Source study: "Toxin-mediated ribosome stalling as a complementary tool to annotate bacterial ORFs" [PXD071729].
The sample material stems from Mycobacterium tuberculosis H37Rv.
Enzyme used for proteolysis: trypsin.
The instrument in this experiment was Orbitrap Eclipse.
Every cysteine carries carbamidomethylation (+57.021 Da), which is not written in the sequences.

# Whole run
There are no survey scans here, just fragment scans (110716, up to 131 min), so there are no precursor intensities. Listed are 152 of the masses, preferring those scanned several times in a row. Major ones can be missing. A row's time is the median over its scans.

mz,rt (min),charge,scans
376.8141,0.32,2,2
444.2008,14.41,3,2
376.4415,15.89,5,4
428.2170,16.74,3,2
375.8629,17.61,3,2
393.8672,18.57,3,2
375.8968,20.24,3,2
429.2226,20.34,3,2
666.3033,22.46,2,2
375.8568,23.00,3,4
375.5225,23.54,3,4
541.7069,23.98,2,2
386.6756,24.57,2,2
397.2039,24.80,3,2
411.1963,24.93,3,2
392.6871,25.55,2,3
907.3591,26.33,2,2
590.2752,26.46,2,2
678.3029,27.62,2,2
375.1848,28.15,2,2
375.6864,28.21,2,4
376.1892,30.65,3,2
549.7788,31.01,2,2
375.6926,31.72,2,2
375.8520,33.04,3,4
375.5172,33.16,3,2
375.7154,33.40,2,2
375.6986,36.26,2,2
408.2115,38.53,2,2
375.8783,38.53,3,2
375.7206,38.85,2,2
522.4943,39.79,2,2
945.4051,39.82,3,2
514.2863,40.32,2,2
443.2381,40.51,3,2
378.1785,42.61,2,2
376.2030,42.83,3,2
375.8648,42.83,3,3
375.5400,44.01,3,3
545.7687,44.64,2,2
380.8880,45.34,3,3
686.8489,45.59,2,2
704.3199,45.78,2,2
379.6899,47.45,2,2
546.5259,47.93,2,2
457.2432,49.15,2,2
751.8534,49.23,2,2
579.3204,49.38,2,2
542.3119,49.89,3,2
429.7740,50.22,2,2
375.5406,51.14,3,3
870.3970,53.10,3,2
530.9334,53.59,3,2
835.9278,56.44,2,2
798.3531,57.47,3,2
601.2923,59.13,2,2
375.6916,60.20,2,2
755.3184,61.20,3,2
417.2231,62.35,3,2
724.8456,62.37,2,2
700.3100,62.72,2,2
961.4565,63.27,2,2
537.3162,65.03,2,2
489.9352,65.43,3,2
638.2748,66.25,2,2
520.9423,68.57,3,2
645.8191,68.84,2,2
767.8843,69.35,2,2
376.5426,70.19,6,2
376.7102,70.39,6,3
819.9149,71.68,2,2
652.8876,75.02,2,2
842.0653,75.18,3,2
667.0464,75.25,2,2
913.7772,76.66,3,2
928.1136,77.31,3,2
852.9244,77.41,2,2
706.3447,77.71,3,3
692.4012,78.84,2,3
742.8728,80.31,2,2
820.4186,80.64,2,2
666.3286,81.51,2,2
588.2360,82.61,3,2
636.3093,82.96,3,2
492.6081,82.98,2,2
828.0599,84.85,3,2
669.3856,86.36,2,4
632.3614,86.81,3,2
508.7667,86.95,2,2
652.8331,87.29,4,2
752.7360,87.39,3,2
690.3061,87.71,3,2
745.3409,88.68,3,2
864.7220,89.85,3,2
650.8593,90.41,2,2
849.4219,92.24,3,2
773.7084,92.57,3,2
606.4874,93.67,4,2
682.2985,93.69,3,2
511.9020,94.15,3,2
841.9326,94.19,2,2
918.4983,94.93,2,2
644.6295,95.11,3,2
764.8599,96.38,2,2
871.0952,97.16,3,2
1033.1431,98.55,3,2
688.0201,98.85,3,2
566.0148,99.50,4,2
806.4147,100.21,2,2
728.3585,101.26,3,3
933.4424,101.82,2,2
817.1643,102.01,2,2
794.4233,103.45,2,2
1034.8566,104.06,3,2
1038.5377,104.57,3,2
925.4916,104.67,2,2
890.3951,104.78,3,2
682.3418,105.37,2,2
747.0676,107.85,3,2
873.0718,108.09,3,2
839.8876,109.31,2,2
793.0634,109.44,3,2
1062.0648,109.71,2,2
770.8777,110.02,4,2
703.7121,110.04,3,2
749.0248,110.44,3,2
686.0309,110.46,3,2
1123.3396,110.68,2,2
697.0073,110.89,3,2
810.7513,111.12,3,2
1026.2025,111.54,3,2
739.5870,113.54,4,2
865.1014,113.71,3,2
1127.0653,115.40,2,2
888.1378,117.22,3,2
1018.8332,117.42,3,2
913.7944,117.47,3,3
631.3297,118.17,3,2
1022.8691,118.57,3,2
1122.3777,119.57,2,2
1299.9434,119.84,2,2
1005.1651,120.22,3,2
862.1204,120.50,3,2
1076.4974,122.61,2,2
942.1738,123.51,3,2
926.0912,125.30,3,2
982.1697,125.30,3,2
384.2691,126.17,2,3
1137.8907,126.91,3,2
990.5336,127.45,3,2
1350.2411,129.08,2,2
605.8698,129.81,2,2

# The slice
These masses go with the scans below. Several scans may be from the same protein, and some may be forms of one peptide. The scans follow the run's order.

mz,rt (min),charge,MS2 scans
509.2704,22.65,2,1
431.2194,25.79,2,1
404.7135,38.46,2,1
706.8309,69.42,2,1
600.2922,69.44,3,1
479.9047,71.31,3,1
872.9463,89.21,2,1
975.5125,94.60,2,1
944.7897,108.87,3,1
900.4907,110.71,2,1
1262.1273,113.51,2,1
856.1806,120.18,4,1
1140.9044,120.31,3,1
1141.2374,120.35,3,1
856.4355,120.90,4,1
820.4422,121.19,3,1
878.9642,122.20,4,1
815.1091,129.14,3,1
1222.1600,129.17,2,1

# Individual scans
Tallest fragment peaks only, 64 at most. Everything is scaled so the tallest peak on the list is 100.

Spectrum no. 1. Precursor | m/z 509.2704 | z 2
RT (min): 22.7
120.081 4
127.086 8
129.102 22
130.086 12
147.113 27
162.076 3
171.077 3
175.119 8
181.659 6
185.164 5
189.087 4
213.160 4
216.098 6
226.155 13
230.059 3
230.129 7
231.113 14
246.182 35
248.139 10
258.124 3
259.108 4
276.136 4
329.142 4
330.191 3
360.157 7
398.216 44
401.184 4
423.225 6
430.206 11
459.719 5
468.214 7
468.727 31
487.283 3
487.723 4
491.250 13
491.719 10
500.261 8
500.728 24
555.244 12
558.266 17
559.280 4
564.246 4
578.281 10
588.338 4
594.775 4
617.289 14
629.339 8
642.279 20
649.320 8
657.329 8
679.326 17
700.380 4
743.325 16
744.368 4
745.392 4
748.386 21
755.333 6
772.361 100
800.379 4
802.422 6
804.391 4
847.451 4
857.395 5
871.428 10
Matched peaks: 129.102: y1-H2O, 130.086: y1-NH3, 147.113: y1, 246.182: y2, 430.206: b4, 500.261: precursor-H2O++, 558.266: b6, 588.338: y6, 629.339: a7, 657.329: b7, 744.368: a8, 755.333: b8-NH3, 772.361: b8, 871.428: b9
Assignment: RASDAGVDVK
Est. probability: 0.99
Alternative assignments: none
From: Transferase (Rv1377c, P71805)
Likely also present: QFTSSSSM[Oxidation]K/2 at m/z 509.73, with 276.136: b2, 468.214: y4, 555.244: y5, 642.279: y6, 743.325: y7

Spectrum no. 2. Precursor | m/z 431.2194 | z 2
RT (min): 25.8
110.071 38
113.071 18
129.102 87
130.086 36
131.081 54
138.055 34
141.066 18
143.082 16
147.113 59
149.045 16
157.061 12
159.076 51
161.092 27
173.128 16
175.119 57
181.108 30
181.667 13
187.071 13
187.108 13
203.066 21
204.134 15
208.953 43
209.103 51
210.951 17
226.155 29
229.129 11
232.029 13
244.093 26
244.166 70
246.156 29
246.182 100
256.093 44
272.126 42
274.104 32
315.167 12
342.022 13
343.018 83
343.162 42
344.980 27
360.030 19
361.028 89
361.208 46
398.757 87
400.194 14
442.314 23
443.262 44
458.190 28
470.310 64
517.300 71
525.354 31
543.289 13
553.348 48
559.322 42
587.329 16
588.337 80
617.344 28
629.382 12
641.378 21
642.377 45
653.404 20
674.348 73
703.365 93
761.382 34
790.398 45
Compared with scan 1, this peptide measures about 156.10 Da lighter. Recurring here: that scan's y1, y2 and y6. Shifted by that mass: that scan's b4 to 274.104 (b3 here).
Matched peaks: 129.102: y1-H2O, 130.086: y1-NH3, 131.081: a2, 141.066: b2-H2O, 147.113: y1, 159.076: b2, 244.093: DAG internal, 246.182: y2, 256.093: b3-H2O, 272.126: GVD internal, 274.104: b3, 343.162: DAGV internal, 361.208: y3, 517.300: y5, 588.337: y6, 703.365: y7, 790.398: y8
Assignment: ASDAGVDVK
Est. probability: 0.99
Alternative assignments: none
From: Transferase (Rv1377c, P71805)

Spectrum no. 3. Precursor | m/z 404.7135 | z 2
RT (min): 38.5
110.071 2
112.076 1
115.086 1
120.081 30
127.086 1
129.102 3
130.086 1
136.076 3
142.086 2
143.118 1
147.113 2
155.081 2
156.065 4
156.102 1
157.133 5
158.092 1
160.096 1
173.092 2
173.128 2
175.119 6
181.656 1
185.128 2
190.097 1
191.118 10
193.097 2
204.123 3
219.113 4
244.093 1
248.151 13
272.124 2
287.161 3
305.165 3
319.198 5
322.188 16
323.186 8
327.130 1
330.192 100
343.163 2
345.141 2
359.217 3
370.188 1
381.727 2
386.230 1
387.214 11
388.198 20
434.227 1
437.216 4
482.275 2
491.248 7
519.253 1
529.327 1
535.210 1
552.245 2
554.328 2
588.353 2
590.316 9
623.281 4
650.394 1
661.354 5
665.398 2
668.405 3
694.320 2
Matched peaks: 120.081: imm(F), 129.102: y1-H2O, 130.086: y1-NH3, 147.113: y1, 191.118: a2, 219.113: b2, 244.093: GDA internal, 272.124: VGD internal, 319.198: y3, 343.163: AVGD internal, 345.141: GDAT internal, 434.227: y4, 491.248: y5, 590.316: y6, 661.354: y7
Assignment: FAVGDATK
Est. probability: 0.99
Alternative assignments: none
From: Transferase (Rv1377c, P71805)
Likely also present: LAADDFR/2 at m/z 404.20, with 175.119: y1, 185.128: b2, 322.188: y2, 437.216: y3, 552.245: y4, 623.281: y5, 694.320: y6

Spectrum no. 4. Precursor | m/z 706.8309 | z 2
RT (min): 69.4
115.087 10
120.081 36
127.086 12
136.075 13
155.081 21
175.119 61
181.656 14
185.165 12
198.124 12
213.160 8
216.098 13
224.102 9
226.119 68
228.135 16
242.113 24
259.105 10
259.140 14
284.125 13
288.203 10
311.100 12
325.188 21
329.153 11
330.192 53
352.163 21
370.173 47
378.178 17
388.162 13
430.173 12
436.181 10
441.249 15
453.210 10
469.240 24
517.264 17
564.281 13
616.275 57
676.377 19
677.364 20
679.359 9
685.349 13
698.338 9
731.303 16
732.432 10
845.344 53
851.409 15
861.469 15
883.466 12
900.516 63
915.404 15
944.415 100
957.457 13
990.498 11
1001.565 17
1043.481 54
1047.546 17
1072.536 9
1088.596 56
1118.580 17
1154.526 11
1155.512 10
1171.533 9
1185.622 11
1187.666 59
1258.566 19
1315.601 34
Matched peaks: 127.086: a2, 136.075: imm(Y), 155.081: b2, 175.119: y1, 216.098: SQ internal, 224.102: b3-H2O, 228.135: QV internal, 242.113: b3, 352.163: b4-H2O, 370.173: b4, 436.181: y3-NH3, 441.249: a5, 453.210: y3, 469.240: b5, 616.275: y4, 731.303: y5, 845.344: y6, 944.415: y7, 1043.481: y8, 1154.526: y9-NH3, 1171.533: y9, 1258.566: y10, 1315.601: y11
Assignment: PGSQVVNDYYDR
Est. probability: 0.90
Alternative assignments: none
From: Aconitate hydratase A (acn, O53166)

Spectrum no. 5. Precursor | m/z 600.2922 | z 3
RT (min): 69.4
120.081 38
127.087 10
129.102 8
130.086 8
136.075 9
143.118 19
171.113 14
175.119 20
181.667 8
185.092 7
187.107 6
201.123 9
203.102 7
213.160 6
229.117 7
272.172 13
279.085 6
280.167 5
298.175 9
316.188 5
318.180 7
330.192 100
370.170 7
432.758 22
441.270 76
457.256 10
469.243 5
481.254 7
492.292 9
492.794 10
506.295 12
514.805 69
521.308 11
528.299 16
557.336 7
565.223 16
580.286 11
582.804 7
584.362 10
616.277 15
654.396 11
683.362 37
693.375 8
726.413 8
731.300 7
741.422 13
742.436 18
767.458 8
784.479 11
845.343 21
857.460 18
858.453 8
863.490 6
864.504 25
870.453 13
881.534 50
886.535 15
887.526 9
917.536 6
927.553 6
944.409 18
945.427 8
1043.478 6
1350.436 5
Relative to scan 4, the neutral mass is about 386.21 Da heavier. The peaks in common include that scan's y1, y4, y5, y6, y7 and y8.
Matched peaks: 136.075: imm(Y), 175.119: y1, 185.092: b2-H2O, 203.102: b2, 298.175: b3-H2O, 316.188: b3, 616.277: y4, 731.300: y5, 845.343: y6, 944.409: y7, 1043.478: y8
Assignment: TTIAPGSQVVNDYYDR
Est. probability: 0.90
Alternative assignments: none
From: Aconitate hydratase A (acn, O53166)

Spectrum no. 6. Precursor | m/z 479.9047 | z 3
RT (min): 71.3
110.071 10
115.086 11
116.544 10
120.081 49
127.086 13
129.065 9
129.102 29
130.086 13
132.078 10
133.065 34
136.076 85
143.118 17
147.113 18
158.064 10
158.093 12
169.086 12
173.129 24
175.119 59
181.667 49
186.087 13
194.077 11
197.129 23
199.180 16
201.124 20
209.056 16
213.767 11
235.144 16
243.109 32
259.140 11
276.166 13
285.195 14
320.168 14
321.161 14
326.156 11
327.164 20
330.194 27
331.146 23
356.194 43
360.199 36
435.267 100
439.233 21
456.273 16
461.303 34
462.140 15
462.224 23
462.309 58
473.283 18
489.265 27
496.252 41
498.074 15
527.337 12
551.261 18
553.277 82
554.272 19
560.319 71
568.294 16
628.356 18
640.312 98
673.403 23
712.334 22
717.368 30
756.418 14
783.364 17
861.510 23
Matched peaks: 136.076: imm(Y), 158.093: y1-NH3, 175.119: y1, 243.109: b2, 259.140: y2-NH3, 276.166: y2, 356.194: b3, 439.233: y3, 496.252: y4, 553.277: y5, 640.312: y6
Assignment: NQLLDDVSGGYTR
Est. probability: 0.99
Alternative assignments: none
From: Aconitate hydratase A (acn, O53166)

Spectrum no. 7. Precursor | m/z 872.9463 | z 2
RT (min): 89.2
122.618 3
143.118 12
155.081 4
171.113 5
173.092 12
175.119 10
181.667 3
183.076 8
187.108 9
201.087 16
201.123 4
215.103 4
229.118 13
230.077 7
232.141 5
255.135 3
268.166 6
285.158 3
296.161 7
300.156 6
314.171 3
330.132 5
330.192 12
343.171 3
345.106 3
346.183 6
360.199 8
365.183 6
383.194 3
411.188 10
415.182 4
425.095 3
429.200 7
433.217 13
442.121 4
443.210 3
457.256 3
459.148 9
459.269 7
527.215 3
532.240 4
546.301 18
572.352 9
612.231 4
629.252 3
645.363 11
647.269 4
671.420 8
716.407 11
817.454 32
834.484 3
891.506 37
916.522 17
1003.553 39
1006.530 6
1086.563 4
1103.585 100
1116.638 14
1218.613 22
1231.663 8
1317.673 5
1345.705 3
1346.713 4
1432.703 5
Matched peaks: 143.118: a2, 171.113: b2, 175.119: y1, 285.158: b3, 345.106: DND internal, 346.183: y3, 433.217: y4, 459.148: NDND internal, 546.301: y5, 612.231: b6-NH3, 629.252: b6, 645.363: y6, 716.407: y7, 817.454: y8, 916.522: y9, 1003.553: y10, 1116.638: y11, 1231.663: y12, 1345.705: y13, 1346.713: y13 13C
Assignment: AVNDNDLSVTAVLSGNR
Est. probability: 0.99
Alternative assignments: none
From: Aconitate hydratase A (acn, O53166)

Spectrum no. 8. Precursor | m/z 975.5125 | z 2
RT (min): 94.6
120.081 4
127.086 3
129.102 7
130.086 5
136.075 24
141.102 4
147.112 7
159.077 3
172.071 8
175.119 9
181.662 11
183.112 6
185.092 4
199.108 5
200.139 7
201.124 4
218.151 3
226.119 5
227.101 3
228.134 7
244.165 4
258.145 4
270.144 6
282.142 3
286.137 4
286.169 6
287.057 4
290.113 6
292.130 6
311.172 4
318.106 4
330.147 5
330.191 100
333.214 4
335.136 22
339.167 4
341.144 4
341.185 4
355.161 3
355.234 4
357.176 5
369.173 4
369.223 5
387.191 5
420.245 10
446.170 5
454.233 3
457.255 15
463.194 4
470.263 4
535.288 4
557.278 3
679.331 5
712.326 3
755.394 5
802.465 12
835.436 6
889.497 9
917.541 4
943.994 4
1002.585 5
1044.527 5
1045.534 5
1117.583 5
Matched peaks: 129.102: y1-H2O, 130.086: y1-NH3, 136.075: imm(Y), 147.112: y1, 172.071: b2, 200.139: y2-H2O, 201.124: y2-NH3, 218.151: y2, 258.145: VTG internal, 270.144: PTA internal, 318.106: b3-NH3, 335.136: b3, 357.176: SPTA internal, 420.245: y4, 446.170: b4-NH3, 463.194: b4, 802.465: y8, 889.497: y9, 1002.585: y10
Assignment: NGYQVTGLDISPTALTTAK
Est. probability: 0.99
Alternative assignments: none
From: Transferase (Rv1377c, P71805)

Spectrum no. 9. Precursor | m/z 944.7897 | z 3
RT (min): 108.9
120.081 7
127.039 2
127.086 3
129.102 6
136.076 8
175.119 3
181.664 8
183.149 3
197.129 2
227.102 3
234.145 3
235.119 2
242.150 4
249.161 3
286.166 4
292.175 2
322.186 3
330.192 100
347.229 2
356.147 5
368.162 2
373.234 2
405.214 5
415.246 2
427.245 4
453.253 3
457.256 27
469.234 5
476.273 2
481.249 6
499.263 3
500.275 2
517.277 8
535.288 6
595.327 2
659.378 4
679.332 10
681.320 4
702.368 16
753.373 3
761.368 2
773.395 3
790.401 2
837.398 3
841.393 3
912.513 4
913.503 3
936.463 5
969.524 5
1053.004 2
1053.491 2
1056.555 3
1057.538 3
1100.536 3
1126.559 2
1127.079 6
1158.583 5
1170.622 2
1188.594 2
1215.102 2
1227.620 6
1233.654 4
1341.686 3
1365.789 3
Matched peaks: 120.081: imm(F), 129.102: y1-H2O, 136.076: imm(Y), 234.145: y2, 347.229: y3, 453.253: a4, 476.273: y4, 481.249: b4, 702.368: y6, 912.513: y8, 969.524: y9, 1056.555: y10, 1227.620: y12
Assignment: LGFYLVGYGCTTCIGNSGPLPEEISK
Est. probability: 0.90
Alternative assignments: none
From: Aconitate hydratase A (acn, O53166)

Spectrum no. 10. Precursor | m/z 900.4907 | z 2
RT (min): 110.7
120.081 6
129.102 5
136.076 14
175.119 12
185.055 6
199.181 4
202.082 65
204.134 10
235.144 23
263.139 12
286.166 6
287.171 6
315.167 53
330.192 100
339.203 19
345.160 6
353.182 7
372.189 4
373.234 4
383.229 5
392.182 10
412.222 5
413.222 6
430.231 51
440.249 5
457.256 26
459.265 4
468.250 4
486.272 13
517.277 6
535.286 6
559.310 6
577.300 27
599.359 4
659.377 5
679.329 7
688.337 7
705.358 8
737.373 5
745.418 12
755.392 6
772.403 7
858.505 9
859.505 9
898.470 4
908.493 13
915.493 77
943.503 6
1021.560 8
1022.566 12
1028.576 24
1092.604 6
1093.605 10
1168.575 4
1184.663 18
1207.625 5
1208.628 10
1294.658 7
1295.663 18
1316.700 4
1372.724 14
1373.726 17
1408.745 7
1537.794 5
Matched peaks: 120.081: imm(F), 129.102: y1-H2O, 185.055: b2-NH3, 202.082: b2, 204.134: y2, 287.171: a3, 315.167: b3, 339.203: PLQ internal, 345.160: GMGV internal, 412.222: y4-H2O, 430.231: y4, 468.250: b5-NH3, 486.272: PLQF internal, 577.300: y5, 688.337: y6-NH3, 705.358: y6, 772.403: b8, 898.470: y8-NH3, 915.493: y8, 1028.576: y9, 1184.663: y11, 1372.724: y13, 1373.726: y13 13C
Assignment: SNLIGMGVIPLQFPEGK
Est. probability: 0.99
Alternative assignments: none
From: Aconitate hydratase A (acn, O53166)
Likely also present: YVELSDAYLSVAEALR/2 at m/z 899.96, with 175.119: y1, 263.139: b2, 392.182: b3, 745.418: y7, 858.505: y8, 1092.604: y10, 1207.625: y11, 1294.658: y12

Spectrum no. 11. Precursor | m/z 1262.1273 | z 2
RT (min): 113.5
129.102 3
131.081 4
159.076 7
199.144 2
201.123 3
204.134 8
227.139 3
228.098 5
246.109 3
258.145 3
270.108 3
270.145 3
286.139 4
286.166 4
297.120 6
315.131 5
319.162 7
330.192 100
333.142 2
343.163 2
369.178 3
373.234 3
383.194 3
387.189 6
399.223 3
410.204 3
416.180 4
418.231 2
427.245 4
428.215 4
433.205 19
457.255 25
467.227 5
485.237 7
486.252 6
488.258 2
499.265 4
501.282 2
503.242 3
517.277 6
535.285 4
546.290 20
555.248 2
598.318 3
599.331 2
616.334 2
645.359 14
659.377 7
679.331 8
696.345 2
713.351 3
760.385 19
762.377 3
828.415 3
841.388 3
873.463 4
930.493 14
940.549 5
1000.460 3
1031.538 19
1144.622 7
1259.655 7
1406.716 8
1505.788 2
Matched peaks: 129.102: y1-H2O, 131.081: a2, 159.076: b2, 201.123: SL internal, 204.134: y2, 228.098: b3-H2O, 246.109: b3, 258.145: SLG internal, 286.139: GLD internal, 315.131: b4-H2O, 319.162: y3, 333.142: b4, 343.163: LND internal, 387.189: LDGT internal, 399.223: LGLD internal, 416.180: y4-NH3, 428.215: b5-H2O, 433.205: y4, 485.237: b6-H2O, 503.242: b6, 546.290: y5, 598.318: b7-H2O, 616.334: b7, 645.359: y6, 713.351: b8-H2O, 760.385: y7, 873.463: y8, 930.493: y9, 1000.460: b11-H2O, 1031.538: y10, 1144.622: y11, 1259.655: y12, 1406.716: y13, 1505.788: y14
Assignment: SASSLGLDGTEVFDITGIDVLNDGK
Est. probability: 0.99
Alternative assignments: none
From: Aconitate hydratase A (acn, O53166)

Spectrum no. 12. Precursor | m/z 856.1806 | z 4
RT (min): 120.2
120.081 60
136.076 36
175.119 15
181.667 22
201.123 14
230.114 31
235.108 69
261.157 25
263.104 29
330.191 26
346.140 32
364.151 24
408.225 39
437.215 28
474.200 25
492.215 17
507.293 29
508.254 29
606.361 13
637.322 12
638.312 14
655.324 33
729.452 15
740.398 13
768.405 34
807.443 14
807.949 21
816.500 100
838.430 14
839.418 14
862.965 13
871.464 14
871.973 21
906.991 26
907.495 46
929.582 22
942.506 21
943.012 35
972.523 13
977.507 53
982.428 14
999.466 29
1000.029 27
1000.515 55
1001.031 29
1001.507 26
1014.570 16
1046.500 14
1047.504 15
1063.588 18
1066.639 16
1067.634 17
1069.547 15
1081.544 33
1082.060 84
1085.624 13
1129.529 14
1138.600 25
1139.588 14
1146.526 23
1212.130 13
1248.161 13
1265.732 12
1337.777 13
Matched peaks: 120.081: imm(F), 136.076: imm(Y), 230.114: TQ internal, 235.108: a2, 261.157: y3, 263.104: b2, 346.140: b3-H2O, 364.151: b3, 408.225: y4, 437.215: PGGPQ internal, 474.200: b4-H2O, 492.215: b4, 507.293: y5, 508.254: PGGPQA internal, 606.361: y6, 807.443: y15++, 807.949: y15++ 13C, 816.500: y8, 862.965: y16-NH3++, 871.464: y16++, 871.973: y16++ 13C, 906.991: y17++, 907.495: y17++ 13C, 929.582: y9, 942.506: y18++, 943.012: y18++ 13C, 982.428: b10-NH3, 999.466: b10, 1000.029: y19++, 1066.639: y10, 1067.634: y10 13C, 1081.544: y20++, 1146.526: b11, 1265.732: y12
Assignment: DFTQPGGPQAFIYDAAQNYAAQHIPLVVFGGK selected as M+1
Est. probability: 0.40
Alternative assignments: DFTQPGGPQAFIYDAAQ[Deamidated]NYAAQHIPLVVFGGK (0.25); DFTQPGGPQAFIYDAAQN[Deamidated]YAAQHIPLVVFGGK (0.25)
Either deamidation, or the instrument picked a heavier isotope.
From: Aconitate hydratase A (acn, O53166)

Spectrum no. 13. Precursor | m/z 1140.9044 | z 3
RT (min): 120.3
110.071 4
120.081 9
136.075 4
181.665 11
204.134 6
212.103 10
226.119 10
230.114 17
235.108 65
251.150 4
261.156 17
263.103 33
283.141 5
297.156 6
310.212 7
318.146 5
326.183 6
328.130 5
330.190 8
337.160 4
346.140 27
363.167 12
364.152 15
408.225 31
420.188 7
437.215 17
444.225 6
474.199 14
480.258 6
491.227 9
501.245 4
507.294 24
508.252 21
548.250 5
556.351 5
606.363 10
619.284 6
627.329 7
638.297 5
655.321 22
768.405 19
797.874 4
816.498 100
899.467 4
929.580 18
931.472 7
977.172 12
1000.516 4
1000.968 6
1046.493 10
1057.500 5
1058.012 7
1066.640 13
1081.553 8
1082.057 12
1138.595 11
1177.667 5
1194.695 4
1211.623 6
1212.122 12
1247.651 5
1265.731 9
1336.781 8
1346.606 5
Matched peaks: 110.071: imm(H), 120.081: imm(F), 136.075: imm(Y), 204.134: y2, 212.103: PGG internal, 226.119: QP internal, 230.114: TQ internal, 235.108: a2, 251.150: HI internal, 261.156: y3, 263.103: b2, 283.141: QPG internal, 297.156: PQA internal, 310.212: PLV internal, 337.160: AQH internal, 346.140: b3-H2O, 364.152: b3, 408.225: y4, 420.188: NYAA internal, 437.215: PGGPQ internal, 444.225: PQAF internal, 474.199: b4-H2O, 507.294: y5, 508.252: PGGPQA internal, 556.351: PLVVF internal, 606.363: y6, 816.498: y8, 929.580: y9, 1066.640: y10, 1081.553: y20++, 1082.057: y20++ 13C, 1177.667: y11-NH3, 1194.695: y11, 1211.623: y22++, 1212.122: y22++ 13C, 1265.731: y12, 1336.781: y13
Assignment: DFTQPGGPQAFIYDAAQNYAAQHIPLVVFGGK
Est. probability: 0.90
Alternative assignments: none
From: Aconitate hydratase A (acn, O53166)

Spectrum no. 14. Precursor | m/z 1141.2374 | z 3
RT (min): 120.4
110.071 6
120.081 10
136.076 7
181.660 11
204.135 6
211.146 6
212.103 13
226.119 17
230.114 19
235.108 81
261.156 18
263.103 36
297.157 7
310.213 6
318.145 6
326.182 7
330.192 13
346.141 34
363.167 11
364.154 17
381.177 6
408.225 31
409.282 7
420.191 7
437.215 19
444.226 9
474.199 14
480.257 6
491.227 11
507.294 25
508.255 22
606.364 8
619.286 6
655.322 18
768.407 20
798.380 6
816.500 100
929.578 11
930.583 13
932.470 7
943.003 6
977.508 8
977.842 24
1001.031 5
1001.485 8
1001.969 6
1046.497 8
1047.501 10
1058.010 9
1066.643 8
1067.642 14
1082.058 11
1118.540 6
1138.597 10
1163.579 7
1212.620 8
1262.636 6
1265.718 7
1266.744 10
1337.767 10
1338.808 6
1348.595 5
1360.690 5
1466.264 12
Against scan 13, this peptide measures about 1.00 Da heavier. Shared peaks include scan 13's y2, y3, y4, y5, y6, y8, y9 and y10. Shifted by that mass, divided by the ion's charge: scan 13's y13 to 1337.767, y20++ to 1082.058.
Matched peaks: 110.071: imm(H), 120.081: imm(F), 136.076: imm(Y), 204.135: y2, 211.146: IP internal, 212.103: PGG internal, 226.119: QP internal, 230.114: TQ internal, 235.108: a2, 261.156: y3, 263.103: b2, 297.157: PQA internal, 310.213: PLV internal, 346.141: b3-H2O, 364.154: b3, 408.225: y4, 409.282: PLVV internal, 420.191: NYAA internal, 437.215: PGGPQ internal, 444.226: PQAF internal, 474.199: b4-H2O, 507.294: y5, 508.255: PGGPQA internal, 606.364: y6, 816.500: y8, 929.578: y9, 943.003: y18++, 1066.643: y10, 1082.058: y20++, 1138.597: y21++, 1337.767: y13
Assignment: DFTQPGGPQAFIYDAAQNYAAQ[Deamidated]HIPLVVFGGK
Est. probability: 0.80
Alternative assignments: DFTQPGGPQAFIYDAAQN[Deamidated]YAAQHIPLVVFGGK (0.05)
Localization is not certain.
From: Aconitate hydratase A (acn, O53166)

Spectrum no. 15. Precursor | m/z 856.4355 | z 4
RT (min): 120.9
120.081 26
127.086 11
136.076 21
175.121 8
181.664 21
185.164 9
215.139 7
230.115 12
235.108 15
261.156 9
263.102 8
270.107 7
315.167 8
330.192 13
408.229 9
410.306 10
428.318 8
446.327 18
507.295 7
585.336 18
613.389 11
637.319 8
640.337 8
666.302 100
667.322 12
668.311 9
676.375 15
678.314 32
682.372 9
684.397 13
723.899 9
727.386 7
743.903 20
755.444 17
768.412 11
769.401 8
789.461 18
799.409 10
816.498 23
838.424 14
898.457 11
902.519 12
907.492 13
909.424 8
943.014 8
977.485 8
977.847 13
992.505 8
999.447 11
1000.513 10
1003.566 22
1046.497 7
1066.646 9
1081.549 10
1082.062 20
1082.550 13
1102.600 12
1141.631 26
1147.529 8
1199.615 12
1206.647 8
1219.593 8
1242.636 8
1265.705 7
Matched peaks: 120.081: imm(F), 136.076: imm(Y), 235.108: a2, 261.156: y3, 263.102: b2, 408.229: y4, 507.295: y5, 816.498: y8, 999.447: b10, 1066.646: y10, 1081.549: y20++
Assignment: DFTQPGGPQAFIYDAAQNYAAQHIPLVVFGGK selected as M+2
Est. probability: 0.40
Alternative assignments: DFTQPGGPQAFIYDAAQN[Deamidated]YAAQHIPLVVFGGK selected as M+1 (0.35); DFTQPGGPQAFIYDAAQ[Deamidated]NYAAQHIPLVVFGGK selected as M+1 (0.10); DFTQPGGPQAFIYDAAQNYAAQ[Deamidated]HIPLVVFGGK selected as M+1 (0.05)
Either deamidation, or the instrument picked a heavier isotope.
From: Aconitate hydratase A (acn, O53166)

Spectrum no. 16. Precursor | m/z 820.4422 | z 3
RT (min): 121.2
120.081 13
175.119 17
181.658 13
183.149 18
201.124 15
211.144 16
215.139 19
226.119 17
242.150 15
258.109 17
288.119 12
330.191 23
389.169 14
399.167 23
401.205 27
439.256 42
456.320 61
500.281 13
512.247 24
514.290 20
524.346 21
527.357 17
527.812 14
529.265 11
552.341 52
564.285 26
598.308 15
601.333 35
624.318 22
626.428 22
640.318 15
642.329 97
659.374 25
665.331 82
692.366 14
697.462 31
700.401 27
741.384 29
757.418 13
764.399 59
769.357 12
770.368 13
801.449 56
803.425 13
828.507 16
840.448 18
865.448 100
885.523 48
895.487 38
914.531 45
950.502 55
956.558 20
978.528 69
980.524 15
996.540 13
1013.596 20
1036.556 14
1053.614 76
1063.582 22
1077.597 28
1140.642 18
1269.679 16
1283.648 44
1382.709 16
Matched peaks: 175.119: y1, 215.139: b2, 288.119: TGE internal, 389.169: TATD internal, 401.205: b4, 500.281: y4-CH4SO, 514.290: b5, 564.285: y4, 601.333: y5-CH4SO, 665.331: y5, 700.401: y6-CH4SO, 764.399: y6, 801.449: y7-CH4SO, 865.448: y7, 895.487: b9, 914.531: y8-CH4SO, 978.528: y8, 996.540: b10, 1013.596: y9-CH4SO, 1077.597: y9, 1283.648: b13, 1382.709: b14
Assignment: LTGEIQPGVTATDVVLTVTEM[Oxidation]LR
Est. probability: 0.99
Alternative assignments: none
From: Aconitate hydratase A (acn, O53166)

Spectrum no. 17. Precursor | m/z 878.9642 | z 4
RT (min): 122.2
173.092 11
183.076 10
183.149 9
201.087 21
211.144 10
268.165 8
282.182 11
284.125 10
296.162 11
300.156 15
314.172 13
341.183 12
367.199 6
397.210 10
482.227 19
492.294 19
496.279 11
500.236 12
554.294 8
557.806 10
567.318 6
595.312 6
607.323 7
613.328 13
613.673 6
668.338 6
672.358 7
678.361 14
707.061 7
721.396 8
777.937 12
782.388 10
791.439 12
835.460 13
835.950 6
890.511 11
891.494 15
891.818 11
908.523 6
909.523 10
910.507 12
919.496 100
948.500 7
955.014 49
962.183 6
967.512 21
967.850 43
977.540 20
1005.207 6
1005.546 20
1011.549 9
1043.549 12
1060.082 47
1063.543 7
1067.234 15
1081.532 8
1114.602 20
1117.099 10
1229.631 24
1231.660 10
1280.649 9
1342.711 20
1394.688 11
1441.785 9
Matched peaks: 173.092: a2, 183.076: b2-H2O, 183.149: PL-CO internal, 201.087: b2, 211.144: PL internal, 282.182: PLA internal, 284.125: PAD internal, 296.162: b3-H2O, 300.156: IAD internal, 314.172: b3, 341.183: PDK internal, 367.199: b4-H2O, 397.210: PADL internal, 482.227: b5-H2O, 492.294: y4, 496.279: PADLV internal, 500.236: b5, 554.294: PDKVN internal, 557.806: y10++, 595.312: b6-H2O, 607.323: y5, 613.328: b6, 678.361: y6, 707.061: y20+++, 721.396: y13++, 777.937: y14++, 791.439: y7, 835.460: y15++, 890.511: y8, 891.494: y25+++, 919.496: y17++, 948.500: y27+++, 955.014: y18++, 967.512: y28+++, 967.850: y28+++ 13C, 977.540: y9, 1005.207: y29+++, 1005.546: y29+++ 13C, 1011.549: y19++, 1043.549: y30+++, 1060.082: y20++, 1067.234: y31+++, 1114.602: y10, 1117.099: y21++, 1229.631: y11, 1280.649: b13, 1342.711: y12, 1394.688: b14, 1441.785: y13
Assignment: EAIADLGGNPDKVNPLAPADLVIDHSVIADLFGR
Est. probability: 0.99
Alternative assignments: none
From: Aconitate hydratase A (acn, O53166)

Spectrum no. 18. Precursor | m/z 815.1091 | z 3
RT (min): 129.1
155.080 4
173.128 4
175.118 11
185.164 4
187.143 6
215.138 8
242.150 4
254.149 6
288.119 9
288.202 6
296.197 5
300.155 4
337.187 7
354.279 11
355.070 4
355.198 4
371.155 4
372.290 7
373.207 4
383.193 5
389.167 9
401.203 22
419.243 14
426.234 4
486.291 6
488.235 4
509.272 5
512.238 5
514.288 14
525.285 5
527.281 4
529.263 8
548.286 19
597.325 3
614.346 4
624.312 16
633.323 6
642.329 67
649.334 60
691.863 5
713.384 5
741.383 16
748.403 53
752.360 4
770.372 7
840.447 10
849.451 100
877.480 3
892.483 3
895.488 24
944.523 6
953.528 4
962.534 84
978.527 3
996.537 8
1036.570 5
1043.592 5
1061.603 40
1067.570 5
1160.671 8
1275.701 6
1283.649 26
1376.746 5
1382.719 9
Compared with scan 16, the neutral mass is about 16.00 Da lighter. Shared peaks include scan 16's b2, b4, b5, b9, b10, b13, b14 and y1. Moved by the same mass: that scan's y4 to 548.286, y5 to 649.334, y6 to 748.403, y7 to 849.451, y8 to 962.534.
Matched peaks: 155.080: PG internal, 175.118: y1, 187.143: a2, 215.138: b2, 242.150: IQ internal, 254.149: b3-H2O, 288.119: TGE internal, 288.202: y2, 300.155: GEI internal, 355.198: PGVT internal, 373.207: a4, 383.193: b4-H2O, 389.167: TATD internal, 401.203: b4, 419.243: y3, 426.234: PGVTA internal, 486.291: a5, 514.288: b5, 527.281: PGVTAT internal, 548.286: y4, 649.334: y5, 748.403: y6, 849.451: y7, 877.480: b9-H2O, 892.483: y17-H2O++, 895.488: b9, 944.523: y8-H2O, 962.534: y8, 978.527: b10-H2O, 996.537: b10, 1043.592: y9-H2O, 1061.603: y9, 1067.570: b11, 1160.671: y10, 1275.701: y11, 1283.649: b13, 1376.746: y12, 1382.719: b14
Assignment: LTGEIQPGVTATDVVLTVTEMLR
Est. probability: 0.99
Alternative assignments: none
From: Aconitate hydratase A (acn, O53166)

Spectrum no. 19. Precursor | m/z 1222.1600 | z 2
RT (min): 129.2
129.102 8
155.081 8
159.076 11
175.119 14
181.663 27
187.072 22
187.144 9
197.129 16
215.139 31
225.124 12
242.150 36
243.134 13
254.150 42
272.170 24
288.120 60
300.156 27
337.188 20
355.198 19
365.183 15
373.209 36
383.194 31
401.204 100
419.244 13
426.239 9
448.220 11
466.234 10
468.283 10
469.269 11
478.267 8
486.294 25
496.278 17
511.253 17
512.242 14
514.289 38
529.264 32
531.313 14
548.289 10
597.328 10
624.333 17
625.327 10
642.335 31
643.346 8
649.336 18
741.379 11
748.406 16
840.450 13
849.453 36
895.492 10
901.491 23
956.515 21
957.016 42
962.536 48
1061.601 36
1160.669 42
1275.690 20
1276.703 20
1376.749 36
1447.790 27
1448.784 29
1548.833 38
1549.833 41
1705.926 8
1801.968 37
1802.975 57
The same neutral mass as scan 18, at another charge and at about the same time. Shared peaks include that scan's y5, y6, y7, y8, y9, y10, y11 and y12.
Matched peaks: 155.081: PG internal, 159.076: TG internal, 175.119: y1, 187.072: GE internal, 187.144: a2, 197.129: b2-H2O, 215.139: b2, 225.124: EI-H2O internal, 242.150: IQ internal, 243.134: EI internal, 254.150: b3-H2O, 288.120: TGE internal, 300.156: GEI internal, 355.198: PGVT internal, 373.209: a4, 383.194: b4-H2O, 401.204: b4, 419.244: y3, 426.239: PGVTA internal, 486.294: a5, 496.278: b5-H2O, 514.289: b5, 548.289: y4, 624.333: b6-H2O, 625.327: b6-NH3, 649.336: y5, 748.406: y6, 849.453: y7, 895.492: b9, 901.491: y17++, 956.515: y18-H2O++, 957.016: y18-NH3++, 962.536: y8, 1061.601: y9, 1160.669: y10, 1275.690: y11, 1276.703: y11 13C, 1376.749: y12, 1447.790: y13, 1448.784: y13 13C, 1548.833: y14, 1549.833: y14 13C, 1801.968: y17, 1802.975: y17 13C
Assignment: LTGEIQPGVTATDVVLTVTEMLR
Est. probability: 0.99
Alternative assignments: none
From: Aconitate hydratase A (acn, O53166)

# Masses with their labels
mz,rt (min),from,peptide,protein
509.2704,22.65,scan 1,RASDAGVDVK,Transferase (P71805)
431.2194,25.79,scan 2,ASDAGVDVK,Transferase (P71805)
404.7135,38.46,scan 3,FAVGDATK,Transferase (P71805)
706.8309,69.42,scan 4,PGSQVVNDYYDR,acn
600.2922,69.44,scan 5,TTIAPGSQVVNDYYDR,acn
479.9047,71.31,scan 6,NQLLDDVSGGYTR,acn
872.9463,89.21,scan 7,AVNDNDLSVTAVLSGNR,acn
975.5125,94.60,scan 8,NGYQVTGLDISPTALTTAK,Transferase (P71805)
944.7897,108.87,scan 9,LGFYLVGYGCTTCIGNSGPLPEEISK,acn
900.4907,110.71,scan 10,SNLIGMGVIPLQFPEGK,acn
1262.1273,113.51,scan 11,SASSLGLDGTEVFDITGIDVLNDGK,acn
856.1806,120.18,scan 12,DFTQPGGPQAFIYDAAQNYAAQHIPLVVFGGK selected as M+1 (uncertain),acn
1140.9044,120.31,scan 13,DFTQPGGPQAFIYDAAQNYAAQHIPLVVFGGK,acn
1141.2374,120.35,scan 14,DFTQPGGPQAFIYDAAQNYAAQ[Deamidated]HIPLVVFGGK (site uncertain),acn
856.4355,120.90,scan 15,DFTQPGGPQAFIYDAAQNYAAQHIPLVVFGGK selected as M+2 (uncertain),acn
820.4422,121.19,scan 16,LTGEIQPGVTATDVVLTVTEM[Oxidation]LR,acn
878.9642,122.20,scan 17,EAIADLGGNPDKVNPLAPADLVIDHSVIADLFGR,acn
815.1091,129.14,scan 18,LTGEIQPGVTATDVVLTVTEMLR,acn
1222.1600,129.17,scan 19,LTGEIQPGVTATDVVLTVTEMLR,acn

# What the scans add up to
- Scans 1, 2, 3 and 8: 4 peptides of Transferase (Rv1377c, P71805). These scans cover residues 66-84 and 86-103 of its 212 residues.
- Scans 4, 5, 6, 7, 9, 10, 11, 12, 13, 14, 15, 16, 17, 18 and 19: 10 peptides of Aconitate hydratase A (acn, O53166). These scans cover residues 103-136, 248-270, 511-526, 536-578, 773-817 and 851-892 of its 943 residues.